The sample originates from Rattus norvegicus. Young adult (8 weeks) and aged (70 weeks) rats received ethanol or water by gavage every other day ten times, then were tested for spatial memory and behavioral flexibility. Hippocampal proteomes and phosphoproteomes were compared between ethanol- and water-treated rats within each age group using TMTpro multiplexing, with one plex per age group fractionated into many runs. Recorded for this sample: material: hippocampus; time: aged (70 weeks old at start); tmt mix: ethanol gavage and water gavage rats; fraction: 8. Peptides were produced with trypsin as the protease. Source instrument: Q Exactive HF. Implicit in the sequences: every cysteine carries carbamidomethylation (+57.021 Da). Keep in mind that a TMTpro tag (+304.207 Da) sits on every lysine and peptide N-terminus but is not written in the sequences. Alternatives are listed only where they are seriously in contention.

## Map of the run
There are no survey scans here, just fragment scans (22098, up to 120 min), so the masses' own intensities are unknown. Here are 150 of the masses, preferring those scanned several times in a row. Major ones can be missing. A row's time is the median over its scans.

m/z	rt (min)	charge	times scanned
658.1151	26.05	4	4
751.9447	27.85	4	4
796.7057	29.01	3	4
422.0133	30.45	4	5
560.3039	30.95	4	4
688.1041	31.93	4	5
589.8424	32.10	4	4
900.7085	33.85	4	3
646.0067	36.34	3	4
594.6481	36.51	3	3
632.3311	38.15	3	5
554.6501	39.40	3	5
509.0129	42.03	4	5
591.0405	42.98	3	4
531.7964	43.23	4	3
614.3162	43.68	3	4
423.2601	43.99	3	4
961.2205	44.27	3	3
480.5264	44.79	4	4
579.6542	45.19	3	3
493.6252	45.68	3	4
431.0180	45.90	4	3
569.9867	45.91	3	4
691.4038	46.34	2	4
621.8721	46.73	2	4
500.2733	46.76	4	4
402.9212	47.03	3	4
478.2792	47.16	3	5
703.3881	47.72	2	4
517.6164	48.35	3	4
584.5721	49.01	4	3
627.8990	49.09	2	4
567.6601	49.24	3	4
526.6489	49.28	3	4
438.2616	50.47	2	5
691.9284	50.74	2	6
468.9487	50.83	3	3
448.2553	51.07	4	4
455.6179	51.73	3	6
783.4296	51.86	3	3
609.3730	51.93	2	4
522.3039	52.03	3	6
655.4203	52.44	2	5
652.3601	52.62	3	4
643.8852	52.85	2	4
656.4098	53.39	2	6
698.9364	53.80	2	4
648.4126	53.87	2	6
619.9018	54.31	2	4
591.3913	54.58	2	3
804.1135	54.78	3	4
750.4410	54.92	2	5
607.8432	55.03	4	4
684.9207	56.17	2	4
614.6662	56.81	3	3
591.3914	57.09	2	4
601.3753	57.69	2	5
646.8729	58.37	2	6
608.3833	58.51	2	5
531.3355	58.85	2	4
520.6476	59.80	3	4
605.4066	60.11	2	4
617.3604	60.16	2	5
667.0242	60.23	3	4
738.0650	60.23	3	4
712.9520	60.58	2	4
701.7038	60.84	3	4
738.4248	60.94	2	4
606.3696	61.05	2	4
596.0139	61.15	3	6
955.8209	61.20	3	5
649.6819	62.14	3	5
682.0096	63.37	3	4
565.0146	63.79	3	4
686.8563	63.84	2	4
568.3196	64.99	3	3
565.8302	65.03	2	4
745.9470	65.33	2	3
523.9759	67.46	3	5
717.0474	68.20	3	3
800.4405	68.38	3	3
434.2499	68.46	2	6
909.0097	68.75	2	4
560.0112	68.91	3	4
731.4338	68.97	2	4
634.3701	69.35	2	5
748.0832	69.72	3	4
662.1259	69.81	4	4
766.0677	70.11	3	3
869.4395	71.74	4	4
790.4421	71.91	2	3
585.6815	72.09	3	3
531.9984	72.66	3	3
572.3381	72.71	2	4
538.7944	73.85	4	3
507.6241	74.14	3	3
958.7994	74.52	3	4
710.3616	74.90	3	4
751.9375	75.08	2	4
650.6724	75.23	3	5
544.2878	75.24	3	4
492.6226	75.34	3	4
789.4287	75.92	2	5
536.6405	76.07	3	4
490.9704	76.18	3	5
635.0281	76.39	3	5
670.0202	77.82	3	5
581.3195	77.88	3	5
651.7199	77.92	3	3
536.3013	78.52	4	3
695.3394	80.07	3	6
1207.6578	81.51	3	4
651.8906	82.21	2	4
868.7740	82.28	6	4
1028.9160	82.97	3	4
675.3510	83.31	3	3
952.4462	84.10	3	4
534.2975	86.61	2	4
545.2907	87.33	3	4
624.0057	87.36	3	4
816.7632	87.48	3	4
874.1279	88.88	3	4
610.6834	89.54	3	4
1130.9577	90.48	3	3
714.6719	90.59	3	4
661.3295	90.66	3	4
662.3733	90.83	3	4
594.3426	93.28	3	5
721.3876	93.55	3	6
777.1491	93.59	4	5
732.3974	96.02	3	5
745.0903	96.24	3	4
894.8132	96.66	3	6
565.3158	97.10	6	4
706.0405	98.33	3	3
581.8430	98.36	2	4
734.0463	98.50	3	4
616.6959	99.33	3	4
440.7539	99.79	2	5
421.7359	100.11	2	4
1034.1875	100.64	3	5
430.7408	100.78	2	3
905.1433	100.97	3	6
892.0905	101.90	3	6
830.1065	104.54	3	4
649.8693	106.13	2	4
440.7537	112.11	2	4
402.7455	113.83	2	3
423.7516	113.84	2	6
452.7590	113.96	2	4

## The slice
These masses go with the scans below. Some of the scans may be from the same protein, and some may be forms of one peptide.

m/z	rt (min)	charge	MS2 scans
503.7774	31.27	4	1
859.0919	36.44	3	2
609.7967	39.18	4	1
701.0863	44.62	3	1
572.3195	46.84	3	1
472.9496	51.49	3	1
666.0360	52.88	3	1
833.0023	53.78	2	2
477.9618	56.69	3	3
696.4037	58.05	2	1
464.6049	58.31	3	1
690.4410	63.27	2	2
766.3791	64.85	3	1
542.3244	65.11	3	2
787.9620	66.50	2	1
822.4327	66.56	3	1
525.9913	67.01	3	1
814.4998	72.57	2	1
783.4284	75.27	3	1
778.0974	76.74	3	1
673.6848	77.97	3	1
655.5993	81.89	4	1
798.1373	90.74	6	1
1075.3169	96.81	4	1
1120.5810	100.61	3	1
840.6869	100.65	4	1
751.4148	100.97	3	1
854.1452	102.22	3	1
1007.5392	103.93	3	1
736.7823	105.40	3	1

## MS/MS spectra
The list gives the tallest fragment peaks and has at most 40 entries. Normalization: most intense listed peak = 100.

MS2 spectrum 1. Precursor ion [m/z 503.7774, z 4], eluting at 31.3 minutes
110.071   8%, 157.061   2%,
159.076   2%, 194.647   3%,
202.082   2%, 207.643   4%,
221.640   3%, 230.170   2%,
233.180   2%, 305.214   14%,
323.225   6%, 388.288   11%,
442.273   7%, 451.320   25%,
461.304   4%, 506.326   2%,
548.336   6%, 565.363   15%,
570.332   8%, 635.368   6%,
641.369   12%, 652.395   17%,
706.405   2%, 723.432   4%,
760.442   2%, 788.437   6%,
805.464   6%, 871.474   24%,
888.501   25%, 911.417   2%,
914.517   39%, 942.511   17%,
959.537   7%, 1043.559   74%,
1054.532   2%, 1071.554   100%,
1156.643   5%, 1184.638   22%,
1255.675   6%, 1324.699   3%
Putative peptide: HQAFM[+15.9949]AELAQNK [99%]
From: Spectrin, beta, non-erythrocytic 4 (Sptbn4, A0A0G2K677)
Peak labels: y1 451.320; y2 565.363; b1 442.273; b1++ 221.640; b2 570.332; b3 641.369; b4 788.437; y2-NH3 548.336; b5-CH4SO 871.474; b6-CH4SO 942.511; b7-CH4SO 1071.554; b8-CH4SO 1184.638; b9-CH4SO 1255.675; a4 760.442; H immonium 110.071; tag ion 305.214

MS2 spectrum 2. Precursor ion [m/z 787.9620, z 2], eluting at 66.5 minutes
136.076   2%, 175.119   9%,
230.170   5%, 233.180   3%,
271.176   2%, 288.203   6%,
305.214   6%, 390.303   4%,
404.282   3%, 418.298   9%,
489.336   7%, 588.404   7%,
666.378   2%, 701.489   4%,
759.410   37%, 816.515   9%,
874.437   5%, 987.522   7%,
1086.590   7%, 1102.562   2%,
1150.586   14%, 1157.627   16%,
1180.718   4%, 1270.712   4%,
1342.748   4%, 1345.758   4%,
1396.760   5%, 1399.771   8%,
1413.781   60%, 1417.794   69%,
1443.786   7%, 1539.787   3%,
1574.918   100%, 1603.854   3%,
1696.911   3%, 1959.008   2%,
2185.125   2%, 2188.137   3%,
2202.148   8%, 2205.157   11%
Putative peptide: LAVLDSQAGQIR [99%]
From: Pleckstrin homology-like domain family B member 1 (Phldb1, Q63312)
Peak labels: y1 175.119; y2 288.203; y7 759.410; y8 874.437; y9 987.522; y10 1086.590; y11 1157.627; b1 418.298; b2 489.336; b3 588.404; b4 701.489; b5 816.515; y2-NH3 271.176; a1 390.303; parent 1574.918; tag ion 305.214

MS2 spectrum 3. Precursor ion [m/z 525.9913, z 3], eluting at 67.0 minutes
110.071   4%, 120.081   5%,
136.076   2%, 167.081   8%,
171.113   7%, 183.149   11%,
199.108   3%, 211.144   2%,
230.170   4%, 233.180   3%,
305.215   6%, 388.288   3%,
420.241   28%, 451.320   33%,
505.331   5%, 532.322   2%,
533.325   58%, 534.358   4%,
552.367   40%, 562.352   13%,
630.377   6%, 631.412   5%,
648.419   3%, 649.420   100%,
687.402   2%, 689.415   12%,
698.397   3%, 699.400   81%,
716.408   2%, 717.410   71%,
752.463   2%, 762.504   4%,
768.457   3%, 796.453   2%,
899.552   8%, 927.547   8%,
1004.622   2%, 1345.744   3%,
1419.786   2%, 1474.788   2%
Putative peptide: DLPSPLPTK [99%]
From: Cold shock domain-containing protein C2 (Csdc2, Q63430)
Peak labels: y1 451.320; y2 552.367; y3 649.420; y4 762.504; b1 420.241; b2 533.325; b3 630.377; b4 717.410; b6 927.547; y2-H2O 534.358; y3-H2O 631.412; b4-H2O 699.400; b5-H2O 796.453; a2 505.331; a4 689.415; a6 899.552; internal-PT-CO 171.113; internal-LP-CO 183.149; internal-PT 199.108; internal-LP 211.144; tag ion 305.215

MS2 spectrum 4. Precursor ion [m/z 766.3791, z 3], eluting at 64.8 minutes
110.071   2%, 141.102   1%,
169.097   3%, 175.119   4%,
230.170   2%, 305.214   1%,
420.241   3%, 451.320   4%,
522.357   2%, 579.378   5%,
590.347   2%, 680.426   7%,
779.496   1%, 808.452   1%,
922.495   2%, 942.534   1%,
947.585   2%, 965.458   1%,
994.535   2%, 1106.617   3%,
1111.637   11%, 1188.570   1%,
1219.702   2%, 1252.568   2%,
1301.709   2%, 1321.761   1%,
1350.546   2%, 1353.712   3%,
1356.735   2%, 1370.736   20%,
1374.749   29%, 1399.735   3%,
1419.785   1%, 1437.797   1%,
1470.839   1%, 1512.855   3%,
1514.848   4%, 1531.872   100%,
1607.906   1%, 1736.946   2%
Putative peptide: M[+15.9949]SES[+79.9663]LDTADPAVTGAK [50%]; or M[+15.9949]S[+79.9663]ESLDTADPAVTGAK [30%]
The fragments leave the site open.
From: Ras-related protein Rab-3A (Rab3a, P63012), if the peptide is right
Peak labels, assuming the first: y1 451.320; y2 522.357; y3 579.378; y4 680.426; y5 779.496; y7 947.585; b9 1350.546; b6-H3PO4 965.458; b9-H3PO4 1252.568; tag ion 305.214

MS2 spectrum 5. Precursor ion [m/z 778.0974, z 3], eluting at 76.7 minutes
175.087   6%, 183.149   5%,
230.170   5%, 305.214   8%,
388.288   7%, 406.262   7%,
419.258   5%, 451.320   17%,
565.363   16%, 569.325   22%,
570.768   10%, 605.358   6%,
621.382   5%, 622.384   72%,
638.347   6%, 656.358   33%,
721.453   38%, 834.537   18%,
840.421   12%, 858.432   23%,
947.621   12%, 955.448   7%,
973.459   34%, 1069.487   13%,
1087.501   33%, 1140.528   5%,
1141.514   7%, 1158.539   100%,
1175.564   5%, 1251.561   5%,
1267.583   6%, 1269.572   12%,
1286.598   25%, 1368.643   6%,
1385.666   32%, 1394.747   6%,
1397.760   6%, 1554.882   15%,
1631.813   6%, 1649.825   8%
Putative peptide: TYSW[+15.9949]DNAQVLLVGNK [70%]; or TYSW[+15.9949]DNAQVILVGNK [20%]
The I/L forms fit the peaks equally well.
From: Ras-related protein Rab-3A (Rab3a, P63012) (or a close relative)
Peak labels, assuming the first: y1 451.320; y2 565.363; y3 622.384; y4 721.453; y5 834.537; y6 947.621; b1 406.262; b2 569.325; b3 656.358; b4 858.432; b5 973.459; b6 1087.501; b7 1158.539; b8 1286.598; b9 1385.666; y3-NH3 605.358; b3-H2O 638.347; b4-H2O 840.421; b5-H2O 955.448; b6-H2O 1069.487; b7-H2O 1140.528; b7-NH3 1141.514; b8-NH3 1269.572; b9-NH3 1368.643; tag ion 305.214

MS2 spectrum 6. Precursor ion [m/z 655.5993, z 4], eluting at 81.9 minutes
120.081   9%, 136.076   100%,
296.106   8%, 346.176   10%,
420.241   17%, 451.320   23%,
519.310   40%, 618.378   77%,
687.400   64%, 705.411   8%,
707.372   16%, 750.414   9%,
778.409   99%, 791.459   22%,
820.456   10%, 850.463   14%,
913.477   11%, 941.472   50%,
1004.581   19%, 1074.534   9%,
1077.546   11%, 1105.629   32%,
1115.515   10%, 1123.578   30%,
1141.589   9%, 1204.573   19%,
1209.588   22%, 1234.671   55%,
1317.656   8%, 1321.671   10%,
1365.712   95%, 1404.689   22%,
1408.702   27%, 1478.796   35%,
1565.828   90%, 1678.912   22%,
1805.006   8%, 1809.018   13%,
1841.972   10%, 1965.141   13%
Putative peptide: DVVCYLSLMETGRPQDK [99%]
From: Diacylglycerol kinase gamma (Dgkg, P49620)
Peak labels: y1 451.320; y4 791.459; y6 1004.581; y7 1105.629; y8 1234.671; y9 1365.712; y10 1478.796; y11 1565.828; y12 1678.912; y13 1841.972; b1 420.241; b2 519.310; b3 618.378; b4 778.409; b5 941.472; b7 1141.589; b7-H2O 1123.578; a4 750.414; a5 913.477; Y immonium 136.076

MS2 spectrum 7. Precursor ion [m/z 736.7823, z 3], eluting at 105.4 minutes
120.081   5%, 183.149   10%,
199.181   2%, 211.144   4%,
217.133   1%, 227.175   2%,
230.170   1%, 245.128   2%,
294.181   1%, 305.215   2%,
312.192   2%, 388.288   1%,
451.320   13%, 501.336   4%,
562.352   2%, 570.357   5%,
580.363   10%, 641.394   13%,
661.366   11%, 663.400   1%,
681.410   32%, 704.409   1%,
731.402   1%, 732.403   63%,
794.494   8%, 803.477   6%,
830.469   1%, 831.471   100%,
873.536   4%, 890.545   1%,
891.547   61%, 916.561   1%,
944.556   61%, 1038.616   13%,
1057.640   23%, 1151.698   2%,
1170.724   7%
Putative peptide: PVCAVLLLFPITEK [99%]
From: Ubiquitin carboxyl-terminal hydrolase isozyme L3 (Uchl3, Q91Y78)
Peak labels: y1 451.320; y2 580.363; y3 681.410; y4 794.494; y5 891.547; y6 1038.616; y7 1151.698; b2 501.336; b3 661.366; b4 732.403; b5 831.471; b6 944.556; b7 1057.640; b8 1170.724; y2-H2O 562.352; y3-H2O 663.400; y5-H2O 873.536; a4 704.409; a5 803.477; a6 916.561; internal-PI-CO 183.149; internal-LL-CO 199.181; internal-PI 211.144; internal-FP-CO 217.133; internal-LL 227.175; internal-FP 245.128; internal-PIT-H2O 294.181; internal-PIT 312.192; F immonium 120.081; tag ion 305.215

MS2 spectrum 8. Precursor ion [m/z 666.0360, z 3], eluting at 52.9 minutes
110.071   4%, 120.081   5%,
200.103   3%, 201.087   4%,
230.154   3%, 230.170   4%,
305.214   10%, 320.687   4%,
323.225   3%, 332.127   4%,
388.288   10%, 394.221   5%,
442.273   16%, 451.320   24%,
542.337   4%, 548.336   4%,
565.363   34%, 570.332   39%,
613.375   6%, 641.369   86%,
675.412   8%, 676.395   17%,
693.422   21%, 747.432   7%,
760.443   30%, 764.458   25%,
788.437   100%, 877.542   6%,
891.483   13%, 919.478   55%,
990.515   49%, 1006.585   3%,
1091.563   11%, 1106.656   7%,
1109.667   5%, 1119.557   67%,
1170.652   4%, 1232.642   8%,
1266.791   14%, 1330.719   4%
Relative to scan 1, the neutral mass is about 15.99 Da lighter. The peaks in common include scan 1's b1, b2, b3, b4, y1 and y2.
Putative peptide: HQAFMAELAQNK [99%]
From: Spectrin, beta, non-erythrocytic 4 (Sptbn4, A0A0G2K677)
Peak labels: y1 451.320; y2 565.363; y3 693.422; y4 764.458; y5 877.542; y6 1006.585; b1 442.273; b2 570.332; b3 641.369; b4 788.437; b5 919.478; b6 990.515; b7 1119.557; b8 1232.642; y2-NH3 548.336; y3-H2O 675.412; y3-NH3 676.395; y4-NH3 747.432; a2 542.337; a3 613.375; a4 760.443; a5 891.483; a7 1091.563; internal-QA 200.103; internal-AE 201.087; internal-MAE 332.127; H immonium 110.071; F immonium 120.081; tag ion 305.214

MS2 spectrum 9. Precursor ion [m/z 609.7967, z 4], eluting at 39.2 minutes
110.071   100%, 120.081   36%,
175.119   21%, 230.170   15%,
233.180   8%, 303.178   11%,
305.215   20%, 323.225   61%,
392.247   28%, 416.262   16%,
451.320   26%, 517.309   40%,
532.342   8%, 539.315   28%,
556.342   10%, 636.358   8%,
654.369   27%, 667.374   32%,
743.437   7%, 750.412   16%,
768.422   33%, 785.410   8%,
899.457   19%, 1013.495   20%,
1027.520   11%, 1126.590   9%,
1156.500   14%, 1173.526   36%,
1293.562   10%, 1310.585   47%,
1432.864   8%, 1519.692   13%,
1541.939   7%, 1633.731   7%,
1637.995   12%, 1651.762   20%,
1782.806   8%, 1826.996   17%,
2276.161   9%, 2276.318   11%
Putative peptide: SFQTMQVHCNNMHTLGAR [99%]
From: Epithelial discoidin domain-containing receptor 1 (Ddr1, Q63474)
Peak labels: y1 175.119; y3 303.178; y4 416.262; y5 517.309; y6 654.369; y7 785.410; y9 1013.495; y10 1173.526; y11 1310.585; b1 392.247; b2 539.315; b3 667.374; b4 768.422; b5 899.457; b6 1027.520; b7 1126.590; b11 1651.762; b12 1782.806; y6-H2O 636.358; y10-NH3 1156.500; y11-NH3 1293.562; b4-H2O 750.412; H immonium 110.071; F immonium 120.081; tag ion 305.215

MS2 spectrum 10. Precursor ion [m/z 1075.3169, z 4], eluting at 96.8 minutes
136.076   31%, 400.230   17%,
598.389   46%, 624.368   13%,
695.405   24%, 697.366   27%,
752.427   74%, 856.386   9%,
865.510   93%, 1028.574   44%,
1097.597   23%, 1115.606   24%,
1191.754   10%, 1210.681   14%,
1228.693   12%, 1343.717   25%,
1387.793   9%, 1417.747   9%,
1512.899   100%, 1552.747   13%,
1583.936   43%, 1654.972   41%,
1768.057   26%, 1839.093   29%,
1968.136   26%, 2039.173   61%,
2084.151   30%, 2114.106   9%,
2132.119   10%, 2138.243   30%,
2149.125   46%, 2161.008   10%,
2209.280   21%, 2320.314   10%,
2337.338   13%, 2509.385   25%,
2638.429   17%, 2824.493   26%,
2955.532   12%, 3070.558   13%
Putative peptide: ATFAGLYSLDMGEEGDQAVAEALAAPSHFVLKPQR [99%]
From: Glutathione synthetase (Gss, P46413)
Peak labels: y3 400.230; y7 1191.754; y10 1512.899; y11 1583.936; y12 1654.972; y13 1768.057; y14 1839.093; y15 1968.136; y16 2039.173; y17 2138.243; y18 2209.280; y19 2337.338; y21 2509.385; y22 2638.429; y24 2824.493; y25 2955.532; y26 3070.558; b3 624.368; b4 695.405; b5 752.427; b6 865.510; b7 1028.574; b8 1115.606; b9 1228.693; b10 1343.717; b18 2161.008; y19-NH3 2320.314; b8-H2O 1097.597; b9-H2O 1210.681; Y immonium 136.076

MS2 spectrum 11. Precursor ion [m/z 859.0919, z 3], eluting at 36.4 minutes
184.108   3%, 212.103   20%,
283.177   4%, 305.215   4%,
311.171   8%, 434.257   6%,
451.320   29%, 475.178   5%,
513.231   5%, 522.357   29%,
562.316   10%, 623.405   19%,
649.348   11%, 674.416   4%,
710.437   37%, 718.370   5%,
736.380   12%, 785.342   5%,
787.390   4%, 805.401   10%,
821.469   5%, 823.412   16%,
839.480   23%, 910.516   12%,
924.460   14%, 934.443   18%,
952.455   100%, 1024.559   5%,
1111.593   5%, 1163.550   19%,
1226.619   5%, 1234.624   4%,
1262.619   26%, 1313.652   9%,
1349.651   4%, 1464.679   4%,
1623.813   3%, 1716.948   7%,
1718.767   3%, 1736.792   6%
Putative peptide: EGASSSEPNVSDSNAESTAK [99%]
From: Diacylglycerol kinase gamma (Dgkg, P49620)
Peak labels: y1 451.320; y2 522.357; y3 623.405; y4 710.437; y5 839.480; y6 910.516; y7 1024.559; y8 1111.593; y9 1226.619; y10 1313.652; y13 1623.813; b1 434.257; b3 562.316; b4 649.348; b5 736.380; b6 823.412; b7 952.455; b9 1163.550; b10 1262.619; b11 1349.651; b12 1464.679; b15 1736.792; y5-H2O 821.469; b5-H2O 718.370; b6-H2O 805.401; b7-H2O 934.443; b15-H2O 1718.767; a7 924.460; a10 1234.624; internal-PN-CO 184.108; internal-PN 212.103; internal-PNV 311.171; internal-PNVSD 513.231; tag ion 305.215

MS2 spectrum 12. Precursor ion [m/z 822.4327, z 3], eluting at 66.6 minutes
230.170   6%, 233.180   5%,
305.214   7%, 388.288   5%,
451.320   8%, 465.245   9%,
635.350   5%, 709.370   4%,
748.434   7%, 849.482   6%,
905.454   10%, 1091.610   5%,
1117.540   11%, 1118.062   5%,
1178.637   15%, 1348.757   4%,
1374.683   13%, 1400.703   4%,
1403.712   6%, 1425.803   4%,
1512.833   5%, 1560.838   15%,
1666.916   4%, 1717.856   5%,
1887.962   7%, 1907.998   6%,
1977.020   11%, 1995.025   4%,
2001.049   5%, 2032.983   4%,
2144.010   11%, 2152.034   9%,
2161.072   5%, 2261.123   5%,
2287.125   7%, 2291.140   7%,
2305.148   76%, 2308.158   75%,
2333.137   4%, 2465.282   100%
Putative peptide: CIGITIETRPDYCMK [99%]
From: Elongator complex protein 3 (Elp3, D4ACM1)
Peak labels: y1 451.320; y4 905.454; y6 1117.540; y8 1374.683; y11 1717.856; y13 1887.962; y14 2001.049; b1 465.245; b3 635.350; b4 748.434; b5 849.482; b7 1091.610; b9 1348.757; b11 1560.838; parent 2465.282; tag ion 305.214

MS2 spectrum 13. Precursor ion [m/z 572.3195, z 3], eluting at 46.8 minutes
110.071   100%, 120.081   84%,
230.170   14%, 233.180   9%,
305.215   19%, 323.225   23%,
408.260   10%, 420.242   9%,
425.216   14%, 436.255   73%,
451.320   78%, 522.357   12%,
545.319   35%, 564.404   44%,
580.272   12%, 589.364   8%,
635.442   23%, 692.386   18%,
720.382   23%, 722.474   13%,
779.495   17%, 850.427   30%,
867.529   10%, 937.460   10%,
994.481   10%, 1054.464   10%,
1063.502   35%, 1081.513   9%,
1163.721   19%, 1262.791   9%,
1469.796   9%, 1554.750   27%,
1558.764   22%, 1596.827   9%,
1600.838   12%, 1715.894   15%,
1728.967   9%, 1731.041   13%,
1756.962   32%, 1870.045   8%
Putative peptide: MHFESGSALK [99%]
From: Ubiquitin carboxyl-terminal hydrolase isozyme L3 (Uchl3, Q91Y78)
Peak labels: y1 451.320; y2 564.404; y3 635.442; y4 722.474; y5 779.495; b1 436.255; b3 720.382; b4++ 425.216; a1 408.260; a2 545.319; a3 692.386; H immonium 110.071; F immonium 120.081; tag ion 305.215

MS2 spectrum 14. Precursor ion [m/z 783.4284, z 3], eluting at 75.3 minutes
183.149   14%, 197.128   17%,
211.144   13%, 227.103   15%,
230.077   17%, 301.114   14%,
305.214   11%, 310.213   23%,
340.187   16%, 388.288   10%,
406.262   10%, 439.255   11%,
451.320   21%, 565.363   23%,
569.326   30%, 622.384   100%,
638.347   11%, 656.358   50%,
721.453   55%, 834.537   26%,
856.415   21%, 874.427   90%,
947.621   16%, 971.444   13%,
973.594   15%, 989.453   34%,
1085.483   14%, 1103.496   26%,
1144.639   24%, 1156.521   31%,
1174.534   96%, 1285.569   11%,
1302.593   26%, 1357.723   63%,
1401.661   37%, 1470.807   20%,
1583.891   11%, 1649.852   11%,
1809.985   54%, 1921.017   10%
Putative peptide: TYSW[+31.9898]DNAQVLLVGNK [70%]; or TYSW[+31.9898]DNAQVILVGNK [20%]
The I/L forms fit the peaks equally well.
From: Ras-related protein Rab-3A (Rab3a, P63012) (or a close relative)
Peak labels, assuming the first: y1 451.320; y2 565.363; y3 622.384; y4 721.453; y5 834.537; y6 947.621; b1 406.262; b2 569.326; b3 656.358; b4 874.427; b5 989.453; b6 1103.496; b7 1174.534; b8 1302.593; b9 1401.661; b3-H2O 638.347; b4-H2O 856.415; b5-H2O 971.444; b6-H2O 1085.483; b7-H2O 1156.521; b8-NH3 1285.569; internal-DN 230.077; internal-DNA 301.114; tag ion 305.214

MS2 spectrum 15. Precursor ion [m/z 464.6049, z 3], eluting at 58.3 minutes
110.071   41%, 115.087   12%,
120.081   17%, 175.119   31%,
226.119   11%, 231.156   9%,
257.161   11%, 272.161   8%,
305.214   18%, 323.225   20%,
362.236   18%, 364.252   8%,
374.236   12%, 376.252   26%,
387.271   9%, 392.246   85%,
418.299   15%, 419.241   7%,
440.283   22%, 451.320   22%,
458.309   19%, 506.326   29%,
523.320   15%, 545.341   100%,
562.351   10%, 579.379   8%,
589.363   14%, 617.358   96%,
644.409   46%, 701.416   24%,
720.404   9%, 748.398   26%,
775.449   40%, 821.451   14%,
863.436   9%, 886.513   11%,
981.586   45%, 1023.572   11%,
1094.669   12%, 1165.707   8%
Putative peptide: SPQMVSAIVR [99%]
From: Catenin beta-1 (Ctnnb1, Q9WU82)
Peak labels: y1 175.119; y3 387.271; y4 458.309; y5 545.341; y6 644.409; y7 775.449; b1 392.246; b3 617.358; b4 748.398; y2-NH3 257.161; a1 364.252; a3 589.363; a4 720.404; internal-PQ 226.119; internal-SAI 272.161; tag ion 305.214

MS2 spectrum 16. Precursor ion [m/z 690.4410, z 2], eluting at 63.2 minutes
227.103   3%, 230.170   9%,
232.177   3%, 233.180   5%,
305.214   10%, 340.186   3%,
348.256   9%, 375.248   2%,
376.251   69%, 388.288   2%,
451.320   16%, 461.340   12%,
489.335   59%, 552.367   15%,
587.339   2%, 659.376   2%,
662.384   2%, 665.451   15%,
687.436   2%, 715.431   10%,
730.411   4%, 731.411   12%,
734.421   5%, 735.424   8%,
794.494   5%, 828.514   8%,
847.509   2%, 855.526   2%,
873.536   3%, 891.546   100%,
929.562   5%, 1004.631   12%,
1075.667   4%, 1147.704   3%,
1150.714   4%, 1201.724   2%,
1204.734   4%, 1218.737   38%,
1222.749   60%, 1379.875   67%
Putative peptide: AIPELTK [55%]; or ALPELTK [40%]
The I/L forms fit the peaks equally well.
From: Catenin beta-1 (Ctnnb1, Q9WU82) (or a close relative)
Peak labels, assuming the first: y1 451.320; y2 552.367; y3 665.451; y4 794.494; y5 891.546; y6 1004.631; b1 376.251; b2 489.335; b4 715.431; b5 828.514; b6 929.562; y5-H2O 873.536; a1 348.256; a2 461.340; a4 687.436; parent 1379.875; internal-PE 227.103; internal-IPE 340.186; tag ion 305.214

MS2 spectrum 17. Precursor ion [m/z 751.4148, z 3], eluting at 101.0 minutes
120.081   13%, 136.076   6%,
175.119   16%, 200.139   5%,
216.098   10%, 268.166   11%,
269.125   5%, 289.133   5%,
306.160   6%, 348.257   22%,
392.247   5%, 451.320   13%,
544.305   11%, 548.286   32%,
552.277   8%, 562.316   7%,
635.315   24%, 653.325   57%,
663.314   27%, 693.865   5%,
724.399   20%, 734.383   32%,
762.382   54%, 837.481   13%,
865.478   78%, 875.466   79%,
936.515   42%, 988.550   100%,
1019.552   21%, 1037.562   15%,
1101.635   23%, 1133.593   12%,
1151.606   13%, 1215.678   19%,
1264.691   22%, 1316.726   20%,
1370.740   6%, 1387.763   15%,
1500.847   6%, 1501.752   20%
Putative peptide: SCTVIATNILLVDEIMR [99%]
From: T-complex protein 1 subunit zeta (Cct6a, F7ELS2)
Peak labels: y1 175.119; y2 306.160; y4 548.286; y5 663.314; y6 762.382; y7 875.466; y8 988.550; y9 1101.635; y10 1215.678; y11 1316.726; y12 1387.763; y13 1500.847; b1 392.247; b2 552.277; b3 653.325; b5 865.478; b6 936.515; b7 1037.562; b8 1151.606; b9 1264.691; y2-NH3 289.133; y12-NH3 1370.740; b3-H2O 635.315; b4-H2O 734.383; b7-H2O 1019.552; b8-H2O 1133.593; a5 837.481; internal-TN 216.098

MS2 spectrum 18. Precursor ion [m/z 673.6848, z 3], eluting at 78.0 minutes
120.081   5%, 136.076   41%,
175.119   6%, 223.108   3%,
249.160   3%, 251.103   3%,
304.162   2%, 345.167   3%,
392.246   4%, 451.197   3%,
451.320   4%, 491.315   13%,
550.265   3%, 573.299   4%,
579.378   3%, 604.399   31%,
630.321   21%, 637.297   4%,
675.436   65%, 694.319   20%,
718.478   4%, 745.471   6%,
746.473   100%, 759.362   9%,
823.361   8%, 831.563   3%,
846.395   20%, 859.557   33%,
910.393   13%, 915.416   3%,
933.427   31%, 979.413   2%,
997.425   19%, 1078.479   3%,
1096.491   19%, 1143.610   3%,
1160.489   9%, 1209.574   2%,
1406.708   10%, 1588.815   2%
Putative peptide: SVLAALYSSEGSVM[+15.9949]ER [99%]
From: cGMP-dependent 3',5'-cyclic phosphodiesterase (Pde2a, Q01062)
Peak labels: y1 175.119; y2 304.162; y3 451.197; y4 550.265; y5 637.297; y6 694.319; y7 823.361; y8 910.393; y9 997.425; y10 1160.489; b1 392.246; b2 491.315; b3 604.399; b4 675.436; b5 746.473; b6 859.557; y5-CH4SO 573.299; y6-CH4SO 630.321; y7-CH4SO 759.362; y8-CH4SO 846.395; y9-CH4SO 933.427; y9-H2O 979.413; y10-CH4SO 1096.491; y11-CH4SO 1209.574; a5 718.478; a6 831.563; internal-YS-CO 223.108; internal-YS 251.103; Y immonium 136.076

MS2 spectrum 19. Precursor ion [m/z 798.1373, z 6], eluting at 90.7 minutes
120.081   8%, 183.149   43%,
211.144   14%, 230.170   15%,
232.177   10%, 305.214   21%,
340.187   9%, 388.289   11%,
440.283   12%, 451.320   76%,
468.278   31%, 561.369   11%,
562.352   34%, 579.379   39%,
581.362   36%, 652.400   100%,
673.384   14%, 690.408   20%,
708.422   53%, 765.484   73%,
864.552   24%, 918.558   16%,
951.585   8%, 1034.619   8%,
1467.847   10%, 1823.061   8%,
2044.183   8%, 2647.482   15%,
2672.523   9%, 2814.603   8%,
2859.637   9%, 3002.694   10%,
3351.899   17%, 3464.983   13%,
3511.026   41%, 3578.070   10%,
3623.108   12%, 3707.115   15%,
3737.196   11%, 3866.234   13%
Putative peptide: YIAIVSTTVETKEPEKEIRPALELLEPIEQK [90%]
From: Rab GDP dissociation inhibitor beta (Gdi2, P50399)
Peak labels: y1 451.320; y2 579.379; y3 708.422; y5 918.558; b1 468.278; b2 581.362; b3 652.400; b4 765.484; b5 864.552; b6 951.585; b13 2044.183; b23 3511.026; b25 3737.196; b26 3866.234; y2-H2O 561.369; y2-NH3 562.352; y3-H2O 690.408; y13-NH3 1823.061; b7-H2O 1034.619; b17-NH3 2814.603; a1 440.283; internal-PI-CO 183.149; internal-PI 211.144; internal-LEP 340.187; tag ion 305.214

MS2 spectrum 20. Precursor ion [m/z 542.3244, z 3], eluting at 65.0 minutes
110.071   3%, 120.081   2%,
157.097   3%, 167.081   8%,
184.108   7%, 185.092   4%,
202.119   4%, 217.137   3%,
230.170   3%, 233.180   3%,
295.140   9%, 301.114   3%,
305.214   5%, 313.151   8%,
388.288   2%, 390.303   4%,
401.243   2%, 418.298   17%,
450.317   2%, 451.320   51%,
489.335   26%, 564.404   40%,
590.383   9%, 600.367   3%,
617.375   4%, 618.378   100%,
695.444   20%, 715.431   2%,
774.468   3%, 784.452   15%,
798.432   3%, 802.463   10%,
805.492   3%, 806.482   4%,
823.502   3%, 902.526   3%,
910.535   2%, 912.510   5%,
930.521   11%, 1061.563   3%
Putative peptide: LAEPSQMLK [99%]
From: Catenin beta-1 (Ctnnb1, Q9WU82)
Peak labels: y1 451.320; y2 564.404; y3 695.444; y4 823.502; y5 910.535; b1 418.298; b2 489.335; b3 618.378; b4 715.431; b5 802.463; b6 930.521; b7 1061.563; y4-H2O 805.492; y4-NH3 806.482; b3-H2O 600.367; b5-H2O 784.452; b6-H2O 912.510; a1 390.303; a3 590.383; a5 774.468; a6 902.526; internal-PS-CO 157.097; internal-PS-H2O 167.081; internal-PS 185.092; internal-PSQ-H2O 295.140; internal-PSQ 313.151; tag ion 305.214

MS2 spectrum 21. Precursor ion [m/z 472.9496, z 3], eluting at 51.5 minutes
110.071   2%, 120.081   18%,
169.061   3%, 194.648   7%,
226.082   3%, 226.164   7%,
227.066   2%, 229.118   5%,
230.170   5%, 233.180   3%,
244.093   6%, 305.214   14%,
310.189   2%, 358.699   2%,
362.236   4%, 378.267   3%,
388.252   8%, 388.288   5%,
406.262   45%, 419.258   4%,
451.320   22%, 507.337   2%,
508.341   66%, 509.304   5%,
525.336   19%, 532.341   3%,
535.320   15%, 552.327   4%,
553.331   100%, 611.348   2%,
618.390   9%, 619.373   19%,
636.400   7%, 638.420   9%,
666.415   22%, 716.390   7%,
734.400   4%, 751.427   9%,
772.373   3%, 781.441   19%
Putative peptide: TFIDQGK [99%]
From: GTP:AMP phosphotransferase AK3, mitochondrial (Ak3, A0A8I6G902)
Peak labels: y1 451.320; y1++ 226.164; y2 508.341; y3 636.400; y4 751.427; b1 406.262; b2 553.331; b3 666.415; b4 781.441; y3-H2O 618.390; y3-NH3 619.373; y3-NH3++ 310.189; y4-NH3 734.400; b2-H2O 535.320; a1 378.267; a2 525.336; a3 638.420; internal-ID 229.118; internal-DQ 244.093; F immonium 120.081; tag ion 305.214

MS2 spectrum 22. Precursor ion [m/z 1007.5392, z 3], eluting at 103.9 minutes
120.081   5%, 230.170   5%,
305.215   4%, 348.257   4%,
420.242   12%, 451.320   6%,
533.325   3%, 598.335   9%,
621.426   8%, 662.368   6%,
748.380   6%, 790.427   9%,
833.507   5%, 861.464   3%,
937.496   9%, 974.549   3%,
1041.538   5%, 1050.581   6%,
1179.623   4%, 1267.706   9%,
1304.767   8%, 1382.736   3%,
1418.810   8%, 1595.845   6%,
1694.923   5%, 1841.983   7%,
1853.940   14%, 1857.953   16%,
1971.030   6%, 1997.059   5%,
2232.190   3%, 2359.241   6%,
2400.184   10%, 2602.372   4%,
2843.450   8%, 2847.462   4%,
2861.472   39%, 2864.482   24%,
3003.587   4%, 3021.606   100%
Putative peptide: DIEQFIEFFENPAFRPDGLK [99%]
From: Elongator complex protein 3 (Elp3, D4ACM1)
Peak labels: y1 451.320; y3 621.426; y5 833.507; y9 1304.767; y10 1418.810; y12 1694.923; y13 1841.983; y14 1971.030; y17 2359.241; b1 420.242; b2 533.325; b3 662.368; b4 790.427; b5 937.496; b6 1050.581; b7 1179.623; b17 2400.184; F immonium 120.081; tag ion 305.215

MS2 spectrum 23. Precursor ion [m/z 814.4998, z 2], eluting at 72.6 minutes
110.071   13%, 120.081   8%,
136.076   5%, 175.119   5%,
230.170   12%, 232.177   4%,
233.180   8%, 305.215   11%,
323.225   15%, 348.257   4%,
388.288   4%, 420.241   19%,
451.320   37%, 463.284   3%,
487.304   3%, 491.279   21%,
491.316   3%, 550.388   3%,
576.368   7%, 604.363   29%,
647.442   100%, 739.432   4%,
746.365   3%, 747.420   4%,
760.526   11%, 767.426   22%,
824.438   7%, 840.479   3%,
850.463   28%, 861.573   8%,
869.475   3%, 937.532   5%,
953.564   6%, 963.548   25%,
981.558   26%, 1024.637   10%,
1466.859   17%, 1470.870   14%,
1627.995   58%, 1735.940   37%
Putative peptide: DAIYTIPVK [99%]
From: Ras GTPase-activating protein 2 (Rasa2, Q63713)
Peak labels: y1 451.320; y2 550.388; y3 647.442; y4 760.526; y5 861.573; y6 1024.637; b1 420.241; b2 491.279; b3 604.363; b4 767.426; b6 981.558; b5-H2O 850.463; b6-H2O 963.548; a2 463.284; a3 576.368; a4 739.432; a6 953.564; parent 1627.995; Y immonium 136.076; tag ion 305.215

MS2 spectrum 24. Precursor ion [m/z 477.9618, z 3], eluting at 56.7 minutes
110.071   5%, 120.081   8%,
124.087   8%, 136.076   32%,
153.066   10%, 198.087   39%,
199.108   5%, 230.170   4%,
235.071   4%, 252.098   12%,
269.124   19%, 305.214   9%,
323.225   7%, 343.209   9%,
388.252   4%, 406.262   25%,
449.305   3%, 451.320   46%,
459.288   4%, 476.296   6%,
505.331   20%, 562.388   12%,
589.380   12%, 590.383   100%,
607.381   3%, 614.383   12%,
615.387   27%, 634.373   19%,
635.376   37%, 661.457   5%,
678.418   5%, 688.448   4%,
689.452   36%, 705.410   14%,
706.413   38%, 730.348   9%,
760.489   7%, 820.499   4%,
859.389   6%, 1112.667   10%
Putative peptide: TVEALYK [99%]
From: Solute carrier family 25 member 3 (Slc25a3, P16036)
Peak labels: y1 451.320; y2 614.383; b1 406.262; b2 505.331; b3 634.373; b4 705.410; Y immonium 136.076; tag ion 305.214

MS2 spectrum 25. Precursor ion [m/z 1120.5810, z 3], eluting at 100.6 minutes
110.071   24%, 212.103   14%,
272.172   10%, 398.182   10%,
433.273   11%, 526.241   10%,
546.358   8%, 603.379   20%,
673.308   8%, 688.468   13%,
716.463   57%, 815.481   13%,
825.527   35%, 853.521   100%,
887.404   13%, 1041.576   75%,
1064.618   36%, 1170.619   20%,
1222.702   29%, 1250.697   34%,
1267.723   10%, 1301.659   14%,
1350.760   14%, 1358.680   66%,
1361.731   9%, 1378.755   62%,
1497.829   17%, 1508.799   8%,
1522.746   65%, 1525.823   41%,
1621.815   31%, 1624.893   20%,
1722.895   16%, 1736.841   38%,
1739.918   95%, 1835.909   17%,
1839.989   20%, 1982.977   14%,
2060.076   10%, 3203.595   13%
Putative peptide: QLGLHPNWQFVDVYGMEPELLSMVPR [99%]
From: Ubiquitin carboxyl-terminal hydrolase isozyme L3 (Uchl3, Q91Y78)
Peak labels: y2 272.172; y7 815.481; y9 1041.576; y10 1170.619; y11 1301.659; y12 1358.680; b1 433.273; b2 546.358; b3 603.379; b4 716.463; b5 853.521; b7 1064.618; b8 1250.697; b9 1378.755; b10 1525.823; b11 1624.893; b12 1739.918; b9-NH3 1361.731; b10-NH3 1508.799; b12-NH3 1722.895; a4 688.468; a5 825.527; a8 1222.702; a9 1350.760; a10 1497.829; internal-PN 212.103; internal-PNW 398.182; internal-PNWQ 526.241; internal-PNWQF 673.308; H immonium 110.071

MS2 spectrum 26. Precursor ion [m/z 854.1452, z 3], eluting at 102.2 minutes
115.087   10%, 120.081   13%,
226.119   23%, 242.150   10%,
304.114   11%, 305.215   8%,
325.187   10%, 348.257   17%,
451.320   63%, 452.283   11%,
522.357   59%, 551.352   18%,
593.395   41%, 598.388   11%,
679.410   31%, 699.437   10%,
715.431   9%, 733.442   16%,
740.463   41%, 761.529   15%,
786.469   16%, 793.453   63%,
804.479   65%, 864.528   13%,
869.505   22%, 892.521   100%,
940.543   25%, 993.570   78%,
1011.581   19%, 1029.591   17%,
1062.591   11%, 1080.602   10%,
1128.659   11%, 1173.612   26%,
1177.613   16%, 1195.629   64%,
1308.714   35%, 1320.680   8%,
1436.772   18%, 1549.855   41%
Putative peptide: FVQNVTSDLQLAAEFAAK [99%]
From: Forkhead box protein K1 (Foxk1, D3ZU55)
Peak labels: y1 451.320; y2 522.357; y3 593.395; y4 740.463; y5 869.505; y6 940.543; y7 1011.581; b1 452.283; b2 551.352; b3 679.410; b4 793.453; b5 892.521; b6 993.570; b7 1080.602; b8 1195.629; b9 1308.714; b10 1436.772; b11 1549.855; b7-H2O 1062.591; b8-H2O 1177.613; a5 864.528; internal-LQ 242.150; internal-TSD 304.114; F immonium 120.081; tag ion 305.215

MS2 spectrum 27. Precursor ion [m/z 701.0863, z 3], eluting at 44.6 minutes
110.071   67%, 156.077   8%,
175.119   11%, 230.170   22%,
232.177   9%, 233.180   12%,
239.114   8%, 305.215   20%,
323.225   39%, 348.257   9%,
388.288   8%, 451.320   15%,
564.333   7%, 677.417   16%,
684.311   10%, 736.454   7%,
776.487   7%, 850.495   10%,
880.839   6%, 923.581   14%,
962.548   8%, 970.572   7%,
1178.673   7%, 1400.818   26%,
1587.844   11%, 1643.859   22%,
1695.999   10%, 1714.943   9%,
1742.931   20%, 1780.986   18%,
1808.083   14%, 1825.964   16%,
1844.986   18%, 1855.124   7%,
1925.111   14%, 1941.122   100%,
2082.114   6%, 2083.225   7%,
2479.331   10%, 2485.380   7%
Putative peptide: AKDSLQNGKLD [90%]
From: TLC domain containing 4 (Tlcd4, D4AAE5)
Peak labels: y4 736.454; y5 850.495; y8 1178.673; b3 923.581; b9 1855.124; a1 348.257; tag ion 305.215

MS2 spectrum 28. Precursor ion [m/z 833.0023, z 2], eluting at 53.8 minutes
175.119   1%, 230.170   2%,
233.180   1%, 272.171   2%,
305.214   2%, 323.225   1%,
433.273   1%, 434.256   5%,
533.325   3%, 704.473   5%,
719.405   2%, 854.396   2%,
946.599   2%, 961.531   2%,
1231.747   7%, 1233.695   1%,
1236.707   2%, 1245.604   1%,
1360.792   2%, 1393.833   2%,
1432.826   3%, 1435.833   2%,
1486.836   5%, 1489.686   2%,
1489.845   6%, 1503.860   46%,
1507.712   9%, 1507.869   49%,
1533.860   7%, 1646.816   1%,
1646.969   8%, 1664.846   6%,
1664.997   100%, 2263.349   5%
Putative peptide: EVWLEKPR [90%]
From: Elongation factor 1-delta (Eef1d, A0A8I6GJH3)
Peak labels: y1 175.119; y2 272.171; y3 704.473; y5 946.599; y7 1231.747; b1 434.256; b2 533.325; b3 719.405; b5 961.531; b6 1393.833; parent 1664.997; tag ion 305.214

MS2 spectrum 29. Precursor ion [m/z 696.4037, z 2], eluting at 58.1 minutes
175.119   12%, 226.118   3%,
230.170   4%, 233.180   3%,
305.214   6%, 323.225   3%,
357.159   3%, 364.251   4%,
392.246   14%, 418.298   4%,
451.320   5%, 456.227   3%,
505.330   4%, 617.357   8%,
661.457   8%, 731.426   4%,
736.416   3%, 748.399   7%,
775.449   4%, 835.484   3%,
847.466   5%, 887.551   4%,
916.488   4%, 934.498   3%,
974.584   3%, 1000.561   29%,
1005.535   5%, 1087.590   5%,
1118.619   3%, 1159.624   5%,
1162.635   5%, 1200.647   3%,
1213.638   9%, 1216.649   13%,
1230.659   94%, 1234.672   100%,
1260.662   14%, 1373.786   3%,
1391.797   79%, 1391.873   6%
Same neutral mass as scan 15, in a different charge state and at about the same time. Recurring here: that scan's b1, b3, b4, y1 and y7.
Putative peptide: SPQMVSAIVR [99%]
From: Catenin beta-1 (Ctnnb1, Q9WU82)
Peak labels: y1 175.119; y7 775.449; y9 1000.561; b1 392.246; b3 617.357; b4 748.399; b5 847.466; b6 934.498; b7 1005.535; b8 1118.619; b6-H2O 916.488; a1 364.251; parent 1391.797; tag ion 305.214

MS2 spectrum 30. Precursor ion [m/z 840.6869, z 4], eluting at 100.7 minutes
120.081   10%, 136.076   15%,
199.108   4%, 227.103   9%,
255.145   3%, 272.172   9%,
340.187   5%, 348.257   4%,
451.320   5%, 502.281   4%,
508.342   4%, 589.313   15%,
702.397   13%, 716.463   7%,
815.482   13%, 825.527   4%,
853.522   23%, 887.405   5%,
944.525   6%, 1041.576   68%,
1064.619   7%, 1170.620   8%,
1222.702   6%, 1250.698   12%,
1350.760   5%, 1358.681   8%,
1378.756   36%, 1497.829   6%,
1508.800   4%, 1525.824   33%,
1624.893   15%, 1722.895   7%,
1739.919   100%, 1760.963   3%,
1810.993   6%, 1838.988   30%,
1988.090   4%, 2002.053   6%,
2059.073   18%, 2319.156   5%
Same neutral mass as scan 25, in a different charge state and at about the same time. The peaks in common include that scan's b10, b11, b12, y2, y7, y9, y10 and y12.
Putative peptide: QLGLHPNWQFVDVYGMEPELLSMVPR [99%]
From: Ubiquitin carboxyl-terminal hydrolase isozyme L3 (Uchl3, Q91Y78)
Peak labels: y2 272.172; y4 502.281; y5 589.313; y6 702.397; y7 815.482; y8 944.525; y9 1041.576; y10 1170.620; y12 1358.681; b4 716.463; b5 853.522; b7 1064.619; b8 1250.698; b9 1378.756; b10 1525.824; b11 1624.893; b12 1739.919; b13 1838.988; b14 2002.053; b15 2059.073; b17 2319.156; y2-NH3 255.145; b10-NH3 1508.800; b12-NH3 1722.895; a5 825.527; a8 1222.702; a9 1350.760; a10 1497.829; a13 1810.993; internal-EP-CO 199.108; internal-EP 227.103; internal-PEL 340.187; F immonium 120.081; Y immonium 136.076

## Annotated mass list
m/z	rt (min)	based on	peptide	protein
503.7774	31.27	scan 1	HQAFM[+15.9949]AELAQNK	Sptbn4
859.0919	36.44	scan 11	EGASSSEPNVSDSNAESTAK	Dgkg
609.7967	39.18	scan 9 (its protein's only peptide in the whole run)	SFQTMQVHCNNMHTLGAR	Ddr1 (rests on one peptide)
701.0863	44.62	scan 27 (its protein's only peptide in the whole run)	AKDSLQNGKLD	Tlcd4 (rests on one peptide)
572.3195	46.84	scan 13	MHFESGSALK	Uchl3
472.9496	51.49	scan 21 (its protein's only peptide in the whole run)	TFIDQGK	Ak3 (rests on one peptide)
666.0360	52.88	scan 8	HQAFMAELAQNK	Sptbn4
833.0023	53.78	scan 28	EVWLEKPR	Eef1d
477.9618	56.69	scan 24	TVEALYK	Slc25a3
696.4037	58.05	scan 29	SPQMVSAIVR	Ctnnb1
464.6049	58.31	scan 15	SPQMVSAIVR	Ctnnb1
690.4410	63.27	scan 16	AIPELTK (I or L uncertain)	Ctnnb1 (or a close relative)
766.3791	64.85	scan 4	M[+15.9949]SES[+79.9663]LDTADPAVTGAK (uncertain)	Rab3a, if the peptide is right
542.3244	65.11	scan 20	LAEPSQMLK	Ctnnb1
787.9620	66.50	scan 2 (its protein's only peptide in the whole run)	LAVLDSQAGQIR	Phldb1 (rests on one peptide)
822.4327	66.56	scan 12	CIGITIETRPDYCMK	Elp3
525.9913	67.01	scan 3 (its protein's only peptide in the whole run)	DLPSPLPTK	Csdc2 (rests on one peptide)
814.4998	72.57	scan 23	DAIYTIPVK	Rasa2
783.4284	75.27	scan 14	TYSW[+31.9898]DNAQVLLVGNK (I or L uncertain)	Rab3a (or a close relative)
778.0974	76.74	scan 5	TYSW[+15.9949]DNAQVLLVGNK (I or L uncertain)	Rab3a (or a close relative)
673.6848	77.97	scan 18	SVLAALYSSEGSVM[+15.9949]ER	Pde2a
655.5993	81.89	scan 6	DVVCYLSLMETGRPQDK	Dgkg
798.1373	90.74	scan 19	YIAIVSTTVETKEPEKEIRPALELLEPIEQK	Gdi2
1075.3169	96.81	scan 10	ATFAGLYSLDMGEEGDQAVAEALAAPSHFVLKPQR	Gss
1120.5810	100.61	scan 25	QLGLHPNWQFVDVYGMEPELLSMVPR	Uchl3
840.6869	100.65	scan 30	QLGLHPNWQFVDVYGMEPELLSMVPR	Uchl3
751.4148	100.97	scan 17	SCTVIATNILLVDEIMR	Cct6a
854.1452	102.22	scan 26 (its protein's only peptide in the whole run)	FVQNVTSDLQLAAEFAAK	Foxk1 (rests on one peptide)
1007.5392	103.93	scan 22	DIEQFIEFFENPAFRPDGLK	Elp3
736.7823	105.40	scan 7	PVCAVLLLFPITEK	Uchl3

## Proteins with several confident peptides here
- Scans 6 and 11: 2 peptides of Diacylglycerol kinase gamma (Dgkg, P49620). These scans cover residues 93-112 and 160-176 of its 788 residues.
- Scans 7, 13, 25 and 30: 3 peptides of Ubiquitin carboxyl-terminal hydrolase isozyme L3 (Uchl3, Q91Y78). These scans cover residues 22-61 and 111-120 of its 230 residues.
- Scans 12 and 22: 2 peptides of Elongator complex protein 3 (Elp3, D4ACM1). These scans cover residues 222-236 and 304-323 of its 554 residues.
- Scans 15, 16, 20 and 29: 3 peptides of Catenin beta-1 (Ctnnb1, Q9WU82). These scans cover residues 125-133, 152-158 and 191-200 of its 781 residues. 1 of the peptides could also come from a close relative.